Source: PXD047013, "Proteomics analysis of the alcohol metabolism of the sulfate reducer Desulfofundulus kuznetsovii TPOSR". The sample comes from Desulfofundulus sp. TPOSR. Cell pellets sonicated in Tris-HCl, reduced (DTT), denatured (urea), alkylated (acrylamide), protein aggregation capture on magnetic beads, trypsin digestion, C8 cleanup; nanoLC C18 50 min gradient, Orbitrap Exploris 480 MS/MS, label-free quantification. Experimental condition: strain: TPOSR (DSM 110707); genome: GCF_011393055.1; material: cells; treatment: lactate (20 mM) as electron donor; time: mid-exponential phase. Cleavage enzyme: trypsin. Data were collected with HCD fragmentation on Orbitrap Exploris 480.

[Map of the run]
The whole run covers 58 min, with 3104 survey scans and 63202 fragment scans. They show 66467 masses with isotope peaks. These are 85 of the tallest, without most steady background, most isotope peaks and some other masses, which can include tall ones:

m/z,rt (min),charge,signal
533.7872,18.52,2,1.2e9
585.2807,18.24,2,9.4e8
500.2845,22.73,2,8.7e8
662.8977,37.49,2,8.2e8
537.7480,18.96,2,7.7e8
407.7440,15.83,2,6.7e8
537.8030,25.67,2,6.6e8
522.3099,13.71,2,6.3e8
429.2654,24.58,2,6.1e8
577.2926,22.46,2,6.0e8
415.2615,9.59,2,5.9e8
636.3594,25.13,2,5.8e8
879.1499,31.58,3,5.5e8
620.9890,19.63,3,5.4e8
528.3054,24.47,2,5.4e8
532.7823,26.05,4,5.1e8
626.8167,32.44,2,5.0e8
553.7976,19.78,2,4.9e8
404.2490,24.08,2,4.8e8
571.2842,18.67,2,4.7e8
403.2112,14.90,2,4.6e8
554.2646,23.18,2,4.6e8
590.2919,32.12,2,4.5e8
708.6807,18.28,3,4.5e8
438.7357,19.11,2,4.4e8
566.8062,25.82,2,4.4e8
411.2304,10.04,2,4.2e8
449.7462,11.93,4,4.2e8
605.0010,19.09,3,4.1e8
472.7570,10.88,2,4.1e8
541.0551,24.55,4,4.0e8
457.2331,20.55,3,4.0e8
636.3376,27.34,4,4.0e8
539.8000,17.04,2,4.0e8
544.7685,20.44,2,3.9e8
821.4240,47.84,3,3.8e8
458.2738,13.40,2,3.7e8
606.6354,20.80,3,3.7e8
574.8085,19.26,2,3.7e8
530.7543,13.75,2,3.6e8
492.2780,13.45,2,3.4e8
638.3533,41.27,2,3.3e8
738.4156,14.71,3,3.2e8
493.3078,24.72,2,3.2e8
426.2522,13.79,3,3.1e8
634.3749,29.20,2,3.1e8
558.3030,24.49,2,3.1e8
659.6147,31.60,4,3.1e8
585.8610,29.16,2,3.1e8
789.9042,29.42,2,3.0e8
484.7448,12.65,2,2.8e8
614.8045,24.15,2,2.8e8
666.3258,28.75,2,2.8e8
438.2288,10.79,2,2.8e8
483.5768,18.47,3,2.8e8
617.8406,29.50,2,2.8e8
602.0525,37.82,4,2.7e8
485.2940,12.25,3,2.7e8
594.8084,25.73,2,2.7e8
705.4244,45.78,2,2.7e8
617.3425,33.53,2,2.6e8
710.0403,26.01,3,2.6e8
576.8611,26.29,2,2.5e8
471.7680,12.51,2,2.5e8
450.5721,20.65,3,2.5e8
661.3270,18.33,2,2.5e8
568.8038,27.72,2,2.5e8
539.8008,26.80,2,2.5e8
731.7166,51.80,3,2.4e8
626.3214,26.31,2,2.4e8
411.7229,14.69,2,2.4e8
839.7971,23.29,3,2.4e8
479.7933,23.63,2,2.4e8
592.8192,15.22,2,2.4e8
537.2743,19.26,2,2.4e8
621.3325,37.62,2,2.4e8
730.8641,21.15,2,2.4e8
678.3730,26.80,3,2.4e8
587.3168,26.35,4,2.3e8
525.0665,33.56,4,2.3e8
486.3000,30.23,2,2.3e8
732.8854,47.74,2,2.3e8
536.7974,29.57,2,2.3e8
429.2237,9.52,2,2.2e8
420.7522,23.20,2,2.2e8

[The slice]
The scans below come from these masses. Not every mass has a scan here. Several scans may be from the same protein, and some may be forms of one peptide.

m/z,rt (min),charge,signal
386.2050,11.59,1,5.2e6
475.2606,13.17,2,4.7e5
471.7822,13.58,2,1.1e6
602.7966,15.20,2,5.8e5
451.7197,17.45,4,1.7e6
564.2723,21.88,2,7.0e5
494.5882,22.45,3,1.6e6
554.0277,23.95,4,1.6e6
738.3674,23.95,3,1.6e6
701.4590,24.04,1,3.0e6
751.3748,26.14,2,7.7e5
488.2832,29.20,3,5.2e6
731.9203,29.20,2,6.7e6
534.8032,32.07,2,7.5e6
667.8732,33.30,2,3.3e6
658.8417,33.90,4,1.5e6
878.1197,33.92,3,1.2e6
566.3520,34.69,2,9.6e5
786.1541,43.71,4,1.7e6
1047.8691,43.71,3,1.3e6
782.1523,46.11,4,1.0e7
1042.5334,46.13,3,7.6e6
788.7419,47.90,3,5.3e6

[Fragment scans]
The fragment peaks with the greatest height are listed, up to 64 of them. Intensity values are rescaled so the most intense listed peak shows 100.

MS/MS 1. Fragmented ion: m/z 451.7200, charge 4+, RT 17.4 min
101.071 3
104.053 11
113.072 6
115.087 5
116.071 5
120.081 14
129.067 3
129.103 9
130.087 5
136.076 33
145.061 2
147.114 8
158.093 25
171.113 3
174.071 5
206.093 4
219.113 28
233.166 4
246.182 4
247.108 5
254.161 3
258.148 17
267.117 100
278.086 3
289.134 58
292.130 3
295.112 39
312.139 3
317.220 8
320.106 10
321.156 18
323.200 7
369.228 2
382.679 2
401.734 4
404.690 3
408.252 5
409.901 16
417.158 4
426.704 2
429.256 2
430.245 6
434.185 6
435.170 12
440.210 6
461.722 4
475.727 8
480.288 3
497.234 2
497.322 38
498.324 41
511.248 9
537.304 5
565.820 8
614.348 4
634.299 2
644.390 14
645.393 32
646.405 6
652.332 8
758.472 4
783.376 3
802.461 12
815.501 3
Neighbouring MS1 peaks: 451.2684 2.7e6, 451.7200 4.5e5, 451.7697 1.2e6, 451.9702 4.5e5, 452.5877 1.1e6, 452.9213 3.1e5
What each peak is:
imm(M)	104.053
y(1)-H2O	129.103
y(1)-NH3	130.087
imm(Y)	136.076
y(1)	147.114
y(2)	246.182
y(3)	317.220
b(7)^2	404.690
b(8)^2	440.210
b(9)^2	475.727
y(4)	480.288
b(10)^2	511.248
y(5)	537.304
y(6)	652.332
y(7)	783.376
Best candidate: VSSPHYHAAAMDGYAVK
Confidence: almost certain

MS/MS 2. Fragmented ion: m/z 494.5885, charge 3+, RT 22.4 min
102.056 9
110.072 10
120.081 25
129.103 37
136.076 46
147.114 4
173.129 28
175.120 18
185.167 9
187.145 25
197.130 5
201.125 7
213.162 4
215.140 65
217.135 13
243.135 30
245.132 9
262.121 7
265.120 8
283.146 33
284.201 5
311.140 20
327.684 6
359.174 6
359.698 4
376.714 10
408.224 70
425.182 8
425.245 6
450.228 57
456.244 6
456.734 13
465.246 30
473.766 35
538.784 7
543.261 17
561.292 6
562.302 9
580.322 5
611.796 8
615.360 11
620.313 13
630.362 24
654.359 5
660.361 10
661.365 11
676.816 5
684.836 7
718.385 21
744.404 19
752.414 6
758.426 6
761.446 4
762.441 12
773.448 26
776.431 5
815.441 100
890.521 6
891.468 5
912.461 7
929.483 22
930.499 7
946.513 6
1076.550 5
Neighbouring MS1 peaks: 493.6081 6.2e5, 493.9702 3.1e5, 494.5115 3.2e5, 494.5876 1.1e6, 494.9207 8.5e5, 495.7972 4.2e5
What each peak is:
imm(E)	102.056
imm(F)	120.081
imm(Y)	136.076
y(1)	175.120
a(2)	215.140
b(2)	243.135
FN internal	262.121
YF-CO internal	283.146
YF internal	311.140
FNP internal	359.174
y(7)^2	359.698
y(8)^2	408.224
YFN internal	425.182
y(9)-H2O^2	456.244
y(9)-NH3^2	456.734
y(9)^2	465.246
y(10)^2	538.784
y(11)-NH3^2	611.796
y(11)^2	620.313
y(6)	661.365
y(12)^2	684.836
y(7)	718.385
y(8)	815.441
y(9)-NH3	912.461
y(9)	929.483
y(10)	1076.550
Best candidate: LEYFNPGGSVKDR
Confidence: almost certain

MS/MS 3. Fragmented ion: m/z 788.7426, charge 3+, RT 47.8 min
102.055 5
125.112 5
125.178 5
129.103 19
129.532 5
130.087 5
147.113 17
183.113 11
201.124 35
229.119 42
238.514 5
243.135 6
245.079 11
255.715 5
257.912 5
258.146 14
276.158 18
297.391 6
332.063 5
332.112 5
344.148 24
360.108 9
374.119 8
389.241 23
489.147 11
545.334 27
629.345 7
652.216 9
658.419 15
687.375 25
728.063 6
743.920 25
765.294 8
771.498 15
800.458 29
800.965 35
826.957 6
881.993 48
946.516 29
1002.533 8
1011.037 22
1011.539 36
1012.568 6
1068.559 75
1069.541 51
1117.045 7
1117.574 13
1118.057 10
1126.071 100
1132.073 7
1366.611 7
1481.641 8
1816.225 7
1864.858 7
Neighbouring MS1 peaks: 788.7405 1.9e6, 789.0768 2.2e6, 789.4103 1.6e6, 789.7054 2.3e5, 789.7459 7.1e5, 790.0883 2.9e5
What each peak is:
imm(E)	102.055
y(1)-H2O	129.103
y(1)-NH3	130.087
y(1)	147.113
a(2)	201.124
b(2)	229.119
IE internal	243.135
DE internal	245.079
y(2)-H2O	258.146
y(2)	276.158
b(3)	344.148
DDE internal	360.108
DEE internal	374.119
y(3)	389.241
DDEE internal	489.147
y(5)	545.334
y(6)	658.419
y(12)^2	687.375
y(13)^2	743.920
b(6)	765.294
y(7)	771.498
y(14)^2	800.458
y(14)^2+i	800.965
y(15)^2	881.993
y(16)^2	946.516
y(17)-NH3^2	1002.533
y(17)^2	1011.037
y(17)^2+i	1011.539
y(18)^2	1068.559
y(19)-H2O^2	1117.045
y(19)^2	1126.071
Best candidate: IDDEEYLIMREADILGVIEK
Confidence: almost certain

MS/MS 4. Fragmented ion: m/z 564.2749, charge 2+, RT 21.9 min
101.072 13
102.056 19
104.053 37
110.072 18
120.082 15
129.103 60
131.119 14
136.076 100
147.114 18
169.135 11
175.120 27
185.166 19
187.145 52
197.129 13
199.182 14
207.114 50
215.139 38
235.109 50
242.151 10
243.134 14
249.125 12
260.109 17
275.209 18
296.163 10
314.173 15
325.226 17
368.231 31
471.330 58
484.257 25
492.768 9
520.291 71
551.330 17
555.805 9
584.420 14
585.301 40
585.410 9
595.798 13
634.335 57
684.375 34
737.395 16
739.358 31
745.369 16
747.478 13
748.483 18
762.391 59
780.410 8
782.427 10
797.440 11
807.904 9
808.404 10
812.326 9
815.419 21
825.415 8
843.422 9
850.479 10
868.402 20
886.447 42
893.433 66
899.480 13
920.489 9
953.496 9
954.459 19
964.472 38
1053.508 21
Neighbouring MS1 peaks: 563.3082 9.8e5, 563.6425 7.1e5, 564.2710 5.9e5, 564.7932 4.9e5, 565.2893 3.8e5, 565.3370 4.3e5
What each peak is:
imm(Q)	101.072
imm(M)	104.053
imm(F)	120.082
imm(Y)	136.076
y(1)	175.120
a(2)	207.114
b(2)	235.109
y(4)	520.291
y(5)	634.335
y(6)-NH3	745.369
y(6)	762.391
y(7)	893.433
y(8)	964.472
Best candidate: YAMQNPTFR
Confidence: highly likely

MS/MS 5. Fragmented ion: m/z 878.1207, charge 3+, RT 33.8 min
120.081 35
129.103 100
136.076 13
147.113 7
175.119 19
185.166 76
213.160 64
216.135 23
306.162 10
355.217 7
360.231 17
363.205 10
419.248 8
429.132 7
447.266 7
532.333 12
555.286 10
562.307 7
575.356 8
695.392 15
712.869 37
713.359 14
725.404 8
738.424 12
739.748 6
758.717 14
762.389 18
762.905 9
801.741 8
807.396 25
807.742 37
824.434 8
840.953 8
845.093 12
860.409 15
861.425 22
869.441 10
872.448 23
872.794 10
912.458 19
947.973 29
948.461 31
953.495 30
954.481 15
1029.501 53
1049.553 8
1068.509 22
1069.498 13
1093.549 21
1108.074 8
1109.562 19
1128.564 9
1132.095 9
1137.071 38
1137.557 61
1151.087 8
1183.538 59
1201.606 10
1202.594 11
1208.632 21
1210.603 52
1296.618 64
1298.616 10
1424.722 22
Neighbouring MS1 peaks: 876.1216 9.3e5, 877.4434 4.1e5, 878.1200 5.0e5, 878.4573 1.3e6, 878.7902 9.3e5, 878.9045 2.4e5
What each peak is:
imm(F)	120.081
imm(Y)	136.076
y(1)	175.119
a(2)	185.166
b(2)	213.160
SK internal	216.135
y(2)	306.162
b(3)	360.231
FSK internal	363.205
y(3)	419.248
b(4)	447.266
y(4)	532.333
b(10)^2	555.286
b(5)	575.356
y(5)	695.392
y(11)^2	712.869
b(13)^2	725.404
b(6)	738.424
y(12)^2	762.389
y(6)-NH3	807.396
y(6)	824.434
y(21)^3	845.093
precursor-NH3^3	872.448
y(15)^2	912.458
y(16)^2	947.973
y(7)	953.495
y(17)^2	1029.501
y(8)	1068.509
y(18)^2	1093.549
b(10)	1109.562
y(19)-NH3^2	1128.564
y(19)^2	1137.071
y(9)	1183.538
y(20)-H2O^2	1201.606
b(11)	1208.632
y(20)^2	1210.603
y(10)	1296.618
y(11)	1424.722
Best candidate: VLFSKYAGNEVKIDDEEYLIMR
Confidence: almost certain

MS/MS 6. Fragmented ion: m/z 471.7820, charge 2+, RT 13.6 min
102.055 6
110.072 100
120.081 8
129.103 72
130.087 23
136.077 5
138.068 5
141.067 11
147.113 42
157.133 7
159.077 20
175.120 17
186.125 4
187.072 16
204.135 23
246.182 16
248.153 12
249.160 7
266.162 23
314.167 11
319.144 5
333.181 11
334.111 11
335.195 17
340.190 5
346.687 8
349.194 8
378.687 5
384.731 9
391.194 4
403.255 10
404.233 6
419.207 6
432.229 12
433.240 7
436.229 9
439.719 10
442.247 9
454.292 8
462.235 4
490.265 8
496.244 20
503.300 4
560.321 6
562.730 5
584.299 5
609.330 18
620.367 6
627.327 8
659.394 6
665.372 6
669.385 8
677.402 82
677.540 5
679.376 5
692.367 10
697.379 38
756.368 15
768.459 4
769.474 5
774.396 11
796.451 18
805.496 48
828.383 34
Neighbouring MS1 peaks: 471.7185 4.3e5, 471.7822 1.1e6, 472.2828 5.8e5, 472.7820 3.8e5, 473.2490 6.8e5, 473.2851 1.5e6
What each peak is:
imm(H)	110.072
imm(F)	120.081
y(1)-H2O	129.103
y(1)-NH3	130.087
y(1)	147.113
KG internal	186.125
y(2)	246.182
b(2)-H2O	248.153
b(2)	266.162
GGFG internal	319.144
b(7)-H2O^2	340.190
b(7)^2	349.194
y(8)^2	403.255
b(6)	584.299
a(7)	669.385
y(7)	677.402
b(7)-H2O	679.376
b(7)	697.379
a(8)	768.459
b(8)	796.451
y(8)	805.496
Best candidate: HKGGFGLVK
Confidence: almost certain

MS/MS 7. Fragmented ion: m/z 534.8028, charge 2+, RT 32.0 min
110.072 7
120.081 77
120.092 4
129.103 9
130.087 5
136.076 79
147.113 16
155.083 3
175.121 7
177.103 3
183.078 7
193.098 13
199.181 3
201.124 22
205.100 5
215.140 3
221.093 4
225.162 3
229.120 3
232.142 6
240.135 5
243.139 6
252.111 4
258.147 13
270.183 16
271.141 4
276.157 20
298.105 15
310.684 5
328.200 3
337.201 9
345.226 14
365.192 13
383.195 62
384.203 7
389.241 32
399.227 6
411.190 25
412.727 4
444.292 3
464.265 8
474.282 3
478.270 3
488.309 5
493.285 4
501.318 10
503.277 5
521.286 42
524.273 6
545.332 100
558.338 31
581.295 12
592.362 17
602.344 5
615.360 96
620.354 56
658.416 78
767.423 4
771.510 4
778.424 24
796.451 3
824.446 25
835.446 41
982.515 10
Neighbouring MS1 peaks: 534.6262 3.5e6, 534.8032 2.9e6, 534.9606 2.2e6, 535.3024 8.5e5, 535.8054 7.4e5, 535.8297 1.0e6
Compared with scan 3, the neutral mass is about 1295.61 Da lighter. Shared peaks include that scan's y(1), y(2), y(3), y(5) and y(6).
What each peak is:
y(1)-H2O	129.103
y(1)-NH3	130.087
y(1)	147.113
a(2)	155.083
b(2)	183.078
y(2)-H2O	258.147
LGV internal	270.183
y(2)	276.157
b(3)	298.105
a(4)	383.195
y(3)	389.241
DILG internal	399.227
b(4)	411.190
y(4)	488.309
b(5)	524.273
y(5)	545.332
b(6)	581.295
y(6)	658.416
Best candidate: [-18.0106]-EADILGVIEK
Confidence: more likely than not

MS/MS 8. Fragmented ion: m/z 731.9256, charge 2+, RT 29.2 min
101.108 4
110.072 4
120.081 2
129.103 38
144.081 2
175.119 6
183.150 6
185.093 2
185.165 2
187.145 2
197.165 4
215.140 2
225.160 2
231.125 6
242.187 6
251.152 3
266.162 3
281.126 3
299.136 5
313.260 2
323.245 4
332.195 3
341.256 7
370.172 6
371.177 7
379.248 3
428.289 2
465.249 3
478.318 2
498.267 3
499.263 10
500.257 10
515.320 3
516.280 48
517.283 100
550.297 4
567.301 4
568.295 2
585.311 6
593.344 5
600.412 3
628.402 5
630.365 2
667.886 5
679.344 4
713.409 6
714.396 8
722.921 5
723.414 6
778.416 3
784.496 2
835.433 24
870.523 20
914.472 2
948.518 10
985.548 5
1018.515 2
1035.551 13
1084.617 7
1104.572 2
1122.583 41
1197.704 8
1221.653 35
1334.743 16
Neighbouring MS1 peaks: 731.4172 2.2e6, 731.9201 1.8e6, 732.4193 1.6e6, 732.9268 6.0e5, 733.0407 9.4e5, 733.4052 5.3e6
What each peak is:
a(1)	101.108
imm(F)	120.081
y(1)	175.119
b(2)-NH3	225.160
b(2)	242.187
a(3)	313.260
b(3)-H2O	323.245
b(3)	341.256
b(4)	428.289
b(5)	515.320
y(4)	550.297
a(6)	600.412
b(6)	628.402
y(5)	679.344
precursor-H2O^2	722.921
y(6)	778.416
b(8)	784.496
y(7)	835.433
y(8)	948.518
y(9)-NH3	1018.515
y(9)	1035.551
y(10)-H2O	1104.572
y(10)	1122.583
y(11)	1221.653
y(12)	1334.743
Best candidate: KLVSSLGVEEFVR
Confidence: highly likely

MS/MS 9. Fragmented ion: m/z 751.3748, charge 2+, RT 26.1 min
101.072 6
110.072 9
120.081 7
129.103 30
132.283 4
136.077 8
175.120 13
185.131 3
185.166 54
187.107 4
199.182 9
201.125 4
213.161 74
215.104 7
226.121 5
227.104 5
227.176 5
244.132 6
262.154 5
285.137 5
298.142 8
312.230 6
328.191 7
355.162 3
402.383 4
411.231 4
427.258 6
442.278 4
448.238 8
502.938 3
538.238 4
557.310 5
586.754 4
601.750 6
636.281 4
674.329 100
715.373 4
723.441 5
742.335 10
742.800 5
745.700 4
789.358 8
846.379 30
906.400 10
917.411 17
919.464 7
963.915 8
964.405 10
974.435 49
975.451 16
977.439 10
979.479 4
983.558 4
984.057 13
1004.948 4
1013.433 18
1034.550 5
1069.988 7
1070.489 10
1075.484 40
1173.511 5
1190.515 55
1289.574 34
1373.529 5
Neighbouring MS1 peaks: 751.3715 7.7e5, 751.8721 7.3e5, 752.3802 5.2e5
What each peak is: no ion series assigned
Best candidate: no reliable match

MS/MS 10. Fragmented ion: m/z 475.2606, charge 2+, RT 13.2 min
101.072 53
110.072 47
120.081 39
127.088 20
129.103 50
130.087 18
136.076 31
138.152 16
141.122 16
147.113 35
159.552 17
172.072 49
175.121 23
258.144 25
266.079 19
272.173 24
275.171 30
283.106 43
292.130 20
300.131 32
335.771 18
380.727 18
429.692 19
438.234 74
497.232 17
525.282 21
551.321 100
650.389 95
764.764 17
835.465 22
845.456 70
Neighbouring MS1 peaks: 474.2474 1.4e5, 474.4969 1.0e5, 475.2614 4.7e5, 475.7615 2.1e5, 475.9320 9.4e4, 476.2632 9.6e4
What each peak is:
imm(Q)	101.072
y(1)-H2O	129.103
y(1)-NH3	130.087
imm(Y)	136.076
y(1)	147.113
b(2)	172.072
y(2)-NH3	258.144
y(2)	275.171
b(3)-NH3	283.106
YQ internal	292.130
b(3)	300.131
y(3)	438.234
y(4)	551.321
y(5)	650.389
y(7)	835.465
Best candidate: NGQVLYQK
Confidence: almost certain

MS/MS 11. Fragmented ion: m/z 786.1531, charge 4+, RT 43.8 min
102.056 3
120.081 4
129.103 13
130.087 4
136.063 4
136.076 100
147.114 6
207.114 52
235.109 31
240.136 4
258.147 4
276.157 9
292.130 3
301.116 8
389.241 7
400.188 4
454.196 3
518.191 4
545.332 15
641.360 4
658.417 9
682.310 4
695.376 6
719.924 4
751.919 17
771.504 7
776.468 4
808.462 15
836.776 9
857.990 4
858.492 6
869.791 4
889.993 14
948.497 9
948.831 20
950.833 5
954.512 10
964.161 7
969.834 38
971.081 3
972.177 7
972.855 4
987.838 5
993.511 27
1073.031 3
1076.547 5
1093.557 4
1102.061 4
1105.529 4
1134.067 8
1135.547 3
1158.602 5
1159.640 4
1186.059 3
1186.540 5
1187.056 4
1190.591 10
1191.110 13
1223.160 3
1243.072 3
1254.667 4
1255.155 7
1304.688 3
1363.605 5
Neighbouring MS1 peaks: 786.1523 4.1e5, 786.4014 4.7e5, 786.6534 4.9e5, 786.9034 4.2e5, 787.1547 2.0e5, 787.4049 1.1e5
Compared with scan 3, the neutral mass is about 777.38 Da heavier. Shared peaks include scan 3's y(1), y(2), y(3), y(5), y(6) and y(7).
What each peak is:
imm(E)	102.056
y(1)-H2O	129.103
y(1)-NH3	130.087
imm(Y)	136.076
y(1)	147.114
a(2)	207.114
b(2)	235.109
y(2)-H2O	258.147
y(2)	276.157
b(3)	292.130
GNE internal	301.116
y(3)	389.241
GNEV internal	400.188
b(5)-NH3	518.191
y(5)	545.332
y(6)	658.417
b(12)^2	682.310
y(12)^2	695.376
y(13)-CH4SO^2	719.924
y(13)^2	751.919
y(7)	771.504
y(14)-CH4SO^2	776.468
y(14)^2	808.462
y(21)^3	836.776
y(15)-CH4SO^2	857.990
y(15)-CH4SO^2+i	858.492
y(22)^3	869.791
y(15)^2	889.993
y(24)^3	950.833
y(16)^2	954.512
y(25)^3	969.834
y(26)^3	993.511
y(18)^2	1076.547
y(19)-CH4SO^2	1102.061
b(10)	1105.529
y(19)^2	1134.067
y(20)-CH4SO^2	1158.602
b(20)^2	1186.059
y(20)^2	1190.591
y(21)^2	1254.667
b(12)	1363.605
Best candidate: YAGNEVKIDDEEYLIM[+15.9949]READILGVIEK
Confidence: almost certain

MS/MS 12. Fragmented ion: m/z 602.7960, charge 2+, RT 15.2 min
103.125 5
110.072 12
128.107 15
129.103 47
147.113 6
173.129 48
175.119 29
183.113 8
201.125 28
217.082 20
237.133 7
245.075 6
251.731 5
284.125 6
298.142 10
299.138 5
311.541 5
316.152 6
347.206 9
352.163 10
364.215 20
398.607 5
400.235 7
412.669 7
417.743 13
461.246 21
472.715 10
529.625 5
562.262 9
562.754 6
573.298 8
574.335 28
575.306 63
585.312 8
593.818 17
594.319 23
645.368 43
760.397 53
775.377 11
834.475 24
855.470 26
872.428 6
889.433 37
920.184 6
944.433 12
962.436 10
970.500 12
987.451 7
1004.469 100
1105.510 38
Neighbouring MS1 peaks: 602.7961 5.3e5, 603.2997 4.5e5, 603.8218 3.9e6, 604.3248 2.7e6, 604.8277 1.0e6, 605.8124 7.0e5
What each peak is:
a(2)	173.129
y(1)	175.119
b(2)-H2O	183.113
b(2)	201.125
TD internal	217.082
b(3)-H2O	298.142
b(3)	316.152
y(3)	347.206
y(4)	461.246
y(5)	574.335
y(6)	645.368
y(7)	760.397
y(8)-NH3	872.428
y(8)	889.433
y(9)-NH3	987.451
y(9)	1004.469
y(10)	1105.510
Best candidate: VTDEDALNTAR
Confidence: almost certain

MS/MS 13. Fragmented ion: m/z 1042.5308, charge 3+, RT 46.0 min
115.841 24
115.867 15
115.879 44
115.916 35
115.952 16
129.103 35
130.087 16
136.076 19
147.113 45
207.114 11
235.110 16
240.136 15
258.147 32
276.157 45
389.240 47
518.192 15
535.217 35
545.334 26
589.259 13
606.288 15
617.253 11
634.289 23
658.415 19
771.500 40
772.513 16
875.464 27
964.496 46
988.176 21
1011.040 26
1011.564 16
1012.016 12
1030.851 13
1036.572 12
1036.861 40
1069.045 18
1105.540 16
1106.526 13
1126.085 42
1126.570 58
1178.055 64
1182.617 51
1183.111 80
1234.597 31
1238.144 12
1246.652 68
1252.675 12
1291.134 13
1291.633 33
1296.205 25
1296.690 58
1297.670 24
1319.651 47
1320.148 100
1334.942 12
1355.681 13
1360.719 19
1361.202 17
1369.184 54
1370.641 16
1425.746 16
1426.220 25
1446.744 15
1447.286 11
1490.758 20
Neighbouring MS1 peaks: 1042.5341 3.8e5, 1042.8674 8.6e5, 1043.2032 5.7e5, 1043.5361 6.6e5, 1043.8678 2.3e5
Against scan 11, this peptide measures about 16.01 Da lighter. The peaks in common include that scan's b(2), b(10), y(1), y(2), y(3), y(5), y(6) and y(7). Moved by the same mass, divided by the ion's charge: scan 11's b(20)^2 to 1178.055, y(19)^2 to 1126.085, y(21)^2 to 1246.652, y(25)^3 to 964.496, y(26)^3 to 988.176.
What each peak is:
y(1)-H2O	129.103
y(1)-NH3	130.087
imm(Y)	136.076
y(1)	147.113
a(2)	207.114
b(2)	235.110
y(2)-H2O	258.147
y(2)	276.157
y(3)	389.240
b(5)-NH3	518.192
b(5)	535.217
y(5)	545.334
a(6)	606.288
b(6)-NH3	617.253
b(6)	634.289
y(6)	658.415
y(7)	771.500
b(8)	875.464
y(25)^3	964.496
y(26)^3	988.176
y(17)^2	1011.040
precursor-NH3^3	1036.861
b(10)	1105.540
y(19)^2	1126.085
b(20)^2	1178.055
y(20)^2	1182.617
y(20)^2+i	1183.111
b(21)^2	1234.597
y(21)-NH3^2	1238.144
y(21)^2	1246.652
b(22)^2	1291.134
b(22)^2+i	1291.633
y(22)^2	1296.205
b(23)^2	1319.651
b(23)^2+i	1320.148
y(23)^2	1360.719
b(24)^2	1369.184
b(25)^2	1425.746
Best candidate: YAGNEVKIDDEEYLIMREADILGVIEK
Confidence: almost certain

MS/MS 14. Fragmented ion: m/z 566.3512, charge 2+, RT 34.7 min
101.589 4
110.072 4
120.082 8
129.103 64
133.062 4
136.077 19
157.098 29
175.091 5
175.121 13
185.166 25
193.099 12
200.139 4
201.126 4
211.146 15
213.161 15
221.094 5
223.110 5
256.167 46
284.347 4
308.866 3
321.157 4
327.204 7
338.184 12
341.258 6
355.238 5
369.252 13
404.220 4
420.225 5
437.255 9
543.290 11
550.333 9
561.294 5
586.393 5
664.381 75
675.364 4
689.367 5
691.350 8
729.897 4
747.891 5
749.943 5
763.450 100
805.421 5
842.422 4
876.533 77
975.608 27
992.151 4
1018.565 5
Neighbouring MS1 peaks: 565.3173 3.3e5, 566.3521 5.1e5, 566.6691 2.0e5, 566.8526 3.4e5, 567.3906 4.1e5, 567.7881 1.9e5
What each peak is:
a(2)	129.103
imm(Y)	136.077
b(2)	157.098
y(1)	175.121
VL-CO internal	185.166
VL internal	213.161
b(3)	256.167
y(2)-NH3	321.157
LVN internal	327.204
y(2)	338.184
a(4)	341.258
b(4)	369.252
y(3)-NH3	420.225
y(3)	437.255
y(4)	550.333
y(5)	664.381
y(6)	763.450
y(7)	876.533
y(8)	975.608
Best candidate: GVVLVNLVYR
Confidence: almost certain

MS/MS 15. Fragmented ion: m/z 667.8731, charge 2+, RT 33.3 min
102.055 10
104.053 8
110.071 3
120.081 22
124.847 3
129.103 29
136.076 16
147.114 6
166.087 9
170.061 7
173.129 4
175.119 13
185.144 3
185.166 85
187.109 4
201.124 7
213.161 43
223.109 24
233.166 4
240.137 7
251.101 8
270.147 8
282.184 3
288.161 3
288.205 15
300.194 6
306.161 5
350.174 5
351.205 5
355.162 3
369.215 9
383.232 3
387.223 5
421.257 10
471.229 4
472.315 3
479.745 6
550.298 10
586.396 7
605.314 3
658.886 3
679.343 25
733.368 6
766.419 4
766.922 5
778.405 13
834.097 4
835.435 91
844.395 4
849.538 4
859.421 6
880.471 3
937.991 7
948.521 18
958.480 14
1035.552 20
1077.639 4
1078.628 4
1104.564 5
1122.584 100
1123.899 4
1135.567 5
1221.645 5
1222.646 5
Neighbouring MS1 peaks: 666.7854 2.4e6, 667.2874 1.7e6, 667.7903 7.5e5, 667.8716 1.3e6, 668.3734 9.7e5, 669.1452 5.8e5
Against scan 8, this peptide measures about 128.11 Da lighter. Shared peaks include that scan's y(4), y(5), y(6), y(7), y(8), y(9), y(10) and y(11). Shifted by that mass: that scan's b(5) to 387.223 (b(4) here).
What each peak is:
imm(E)	102.055
imm(F)	120.081
SL-CO internal	173.129
y(1)	175.119
a(2)	185.166
VS internal	187.109
SL internal	201.124
b(2)	213.161
b(3)-H2O	282.184
b(3)	300.194
b(4)-H2O	369.215
b(4)	387.223
y(3)	421.257
y(4)	550.298
y(5)	679.343
y(6)	778.405
y(7)	835.435
y(8)	948.521
y(9)	1035.552
y(10)-H2O	1104.564
y(10)	1122.584
y(11)	1221.645
y(11)+i	1222.646
Best candidate: LVSSLGVEEFVR
Confidence: almost certain

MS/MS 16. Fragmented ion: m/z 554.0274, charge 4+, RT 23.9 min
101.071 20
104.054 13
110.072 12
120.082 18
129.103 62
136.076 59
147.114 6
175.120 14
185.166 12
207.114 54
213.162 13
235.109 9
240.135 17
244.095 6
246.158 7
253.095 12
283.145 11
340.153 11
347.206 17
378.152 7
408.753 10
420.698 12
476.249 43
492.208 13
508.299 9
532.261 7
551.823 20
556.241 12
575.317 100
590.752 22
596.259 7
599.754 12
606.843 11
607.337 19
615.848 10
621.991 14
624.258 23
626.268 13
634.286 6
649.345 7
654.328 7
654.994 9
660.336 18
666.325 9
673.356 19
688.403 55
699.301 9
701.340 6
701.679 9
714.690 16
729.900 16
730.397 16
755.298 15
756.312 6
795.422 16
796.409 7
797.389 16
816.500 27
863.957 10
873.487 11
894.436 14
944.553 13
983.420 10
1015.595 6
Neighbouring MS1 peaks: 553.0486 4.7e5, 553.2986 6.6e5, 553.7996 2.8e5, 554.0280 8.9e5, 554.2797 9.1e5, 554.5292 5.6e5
What each peak is:
imm(Q)	101.071
imm(M)	104.054
imm(H)	110.072
imm(Y)	136.076
y(1)	175.120
IV-CO internal	185.166
a(2)	207.114
IV internal	213.162
b(2)	235.109
DQ internal	244.095
y(2)	246.158
DH internal	253.095
y(3)	347.206
b(6)^2	378.152
y(7)^2	408.753
y(4)	476.249
b(8)^2	492.208
y(9)^2	508.299
y(10)^2	551.823
b(9)^2	556.241
y(5)	575.317
b(10)-H2O^2	590.752
a(5)	596.259
b(10)^2	599.754
y(11)-H2O^2	606.843
y(11)-NH3^2	607.337
y(11)^2	615.848
y(16)^3	621.991
b(5)	624.258
b(11)-H2O^2	626.268
y(17)^3	660.336
y(12)^2	673.356
y(6)	688.403
b(12)^2	699.301
y(18)^3	714.690
y(13)^2	729.900
y(13)^2+i	730.397
b(6)	755.298
y(14)^2	795.422
y(7)	816.500
y(15)^2	863.957
y(8)	944.553
b(8)	983.420
y(9)	1015.595
Best candidate: AYDHHMLDQSAQKIVETAR
Confidence: almost certain

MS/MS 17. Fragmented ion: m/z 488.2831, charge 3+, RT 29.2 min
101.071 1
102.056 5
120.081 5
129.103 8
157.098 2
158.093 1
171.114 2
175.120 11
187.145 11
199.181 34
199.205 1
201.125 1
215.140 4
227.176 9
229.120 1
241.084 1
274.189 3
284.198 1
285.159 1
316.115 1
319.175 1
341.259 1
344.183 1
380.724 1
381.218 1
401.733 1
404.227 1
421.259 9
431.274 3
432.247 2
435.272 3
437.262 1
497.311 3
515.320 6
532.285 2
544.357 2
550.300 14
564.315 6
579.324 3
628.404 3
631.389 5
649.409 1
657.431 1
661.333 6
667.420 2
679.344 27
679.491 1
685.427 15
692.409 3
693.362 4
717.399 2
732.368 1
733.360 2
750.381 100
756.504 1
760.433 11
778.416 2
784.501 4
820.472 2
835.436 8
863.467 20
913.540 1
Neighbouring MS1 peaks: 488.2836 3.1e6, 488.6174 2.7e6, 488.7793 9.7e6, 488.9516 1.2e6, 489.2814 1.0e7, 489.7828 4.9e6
The same neutral mass as scan 8, at another charge and at about the same time. The peaks in common include that scan's b(5), b(6), b(8), y(1), y(4), y(5), y(6) and y(7).
What each peak is:
imm(E)	102.056
imm(F)	120.081
y(1)-NH3	158.093
y(1)	175.120
y(2)	274.189
b(3)	341.259
y(3)-NH3	404.227
y(3)	421.259
b(5)-H2O	497.311
b(5)	515.320
y(4)-H2O	532.285
y(4)	550.300
b(6)	628.404
a(7)	657.431
y(5)-H2O	661.333
b(7)-H2O	667.420
y(5)	679.344
b(7)	685.427
a(8)	756.504
y(6)	778.416
b(8)	784.501
y(7)	835.436
b(9)	913.540
Best candidate: KLVSSLGVEEFVR
Confidence: almost certain

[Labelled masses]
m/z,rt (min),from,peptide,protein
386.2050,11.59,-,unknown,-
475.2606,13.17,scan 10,NGQVLYQK,serine-type D-Ala-D-Ala carboxypeptidase (A0A1M6CBR9)
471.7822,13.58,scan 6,HKGGFGLVK,Glucosyl-3-phosphoglycerate synthase (A0A1M6I773)
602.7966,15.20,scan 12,VTDEDALNTAR,Cysteine synthase (A0A1M6JN86)
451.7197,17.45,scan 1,VSSPHYHAAAMDGYAVK,Molybdopterin molybdenumtransferase (A0A6N7ILB3)
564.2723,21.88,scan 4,YAMQNPTFR,serine-type D-Ala-D-Ala carboxypeptidase (A0A1M6CBR9)
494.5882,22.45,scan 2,LEYFNPGGSVKDR,Cysteine synthase (A0A1M6JN86)
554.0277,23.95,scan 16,AYDHHMLDQSAQKIVETAR,rpsJ
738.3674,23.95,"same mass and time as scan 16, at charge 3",AYDHHMLDQSAQKIVETAR,rpsJ
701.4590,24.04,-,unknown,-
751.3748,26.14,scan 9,unknown,-
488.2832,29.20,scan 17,KLVSSLGVEEFVR,Molybdopterin molybdenumtransferase (A0A6N7ILB3)
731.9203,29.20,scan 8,KLVSSLGVEEFVR,Molybdopterin molybdenumtransferase (A0A6N7ILB3)
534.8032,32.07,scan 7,[-18.0106]-EADILGVIEK (uncertain),"groES, if the peptide is right"
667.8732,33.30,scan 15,LVSSLGVEEFVR,Molybdopterin molybdenumtransferase (A0A6N7ILB3)
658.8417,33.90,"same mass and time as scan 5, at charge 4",VLFSKYAGNEVKIDDEEYLIMR,groES
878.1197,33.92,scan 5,VLFSKYAGNEVKIDDEEYLIMR,groES
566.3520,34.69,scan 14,GVVLVNLVYR,Molybdopterin molybdenumtransferase (A0A6N7ILB3)
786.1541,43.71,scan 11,YAGNEVKIDDEEYLIM[+15.9949]READILGVIEK,groES
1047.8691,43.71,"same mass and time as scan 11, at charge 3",YAGNEVKIDDEEYLIM[+15.9949]READILGVIEK,groES
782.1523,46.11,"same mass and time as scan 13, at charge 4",YAGNEVKIDDEEYLIMREADILGVIEK,groES
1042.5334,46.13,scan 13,YAGNEVKIDDEEYLIMREADILGVIEK,groES
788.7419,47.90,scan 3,IDDEEYLIMREADILGVIEK,groES

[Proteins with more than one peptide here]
- Scans 1, 8, 14, 15 and 17: 4 peptides of Molybdopterin molybdenumtransferase (GFC01_00415, A0A6N7ILB3, Desulfofundulus thermobenzoicus). These scans cover residues 62-78, 342-354 and 489-498 of its 647 residues.
- Scans 2 and 12: 2 peptides of Cysteine synthase (SAMN02745219_02664, A0A1M6JN86, Desulfofundulus thermosubterraneus). These scans cover residues 34-46 and 243-253 of its 306 residues.
- Scans 3, 5, 11 and 13: 3 peptides of Co-chaperonin GroES (groES, A0A1M6E6F8, Desulfofundulus thermosubterraneus). These scans cover residues 65-96 of its 96 residues. Scan 7 may belong here too.
- Scans 4 and 10: 2 peptides of serine-type D-Ala-D-Ala carboxypeptidase (SAMN02745219_00621, A0A1M6CBR9, Desulfofundulus thermosubterraneus). These scans cover residues 40-47 and 173-181 of its 404 residues.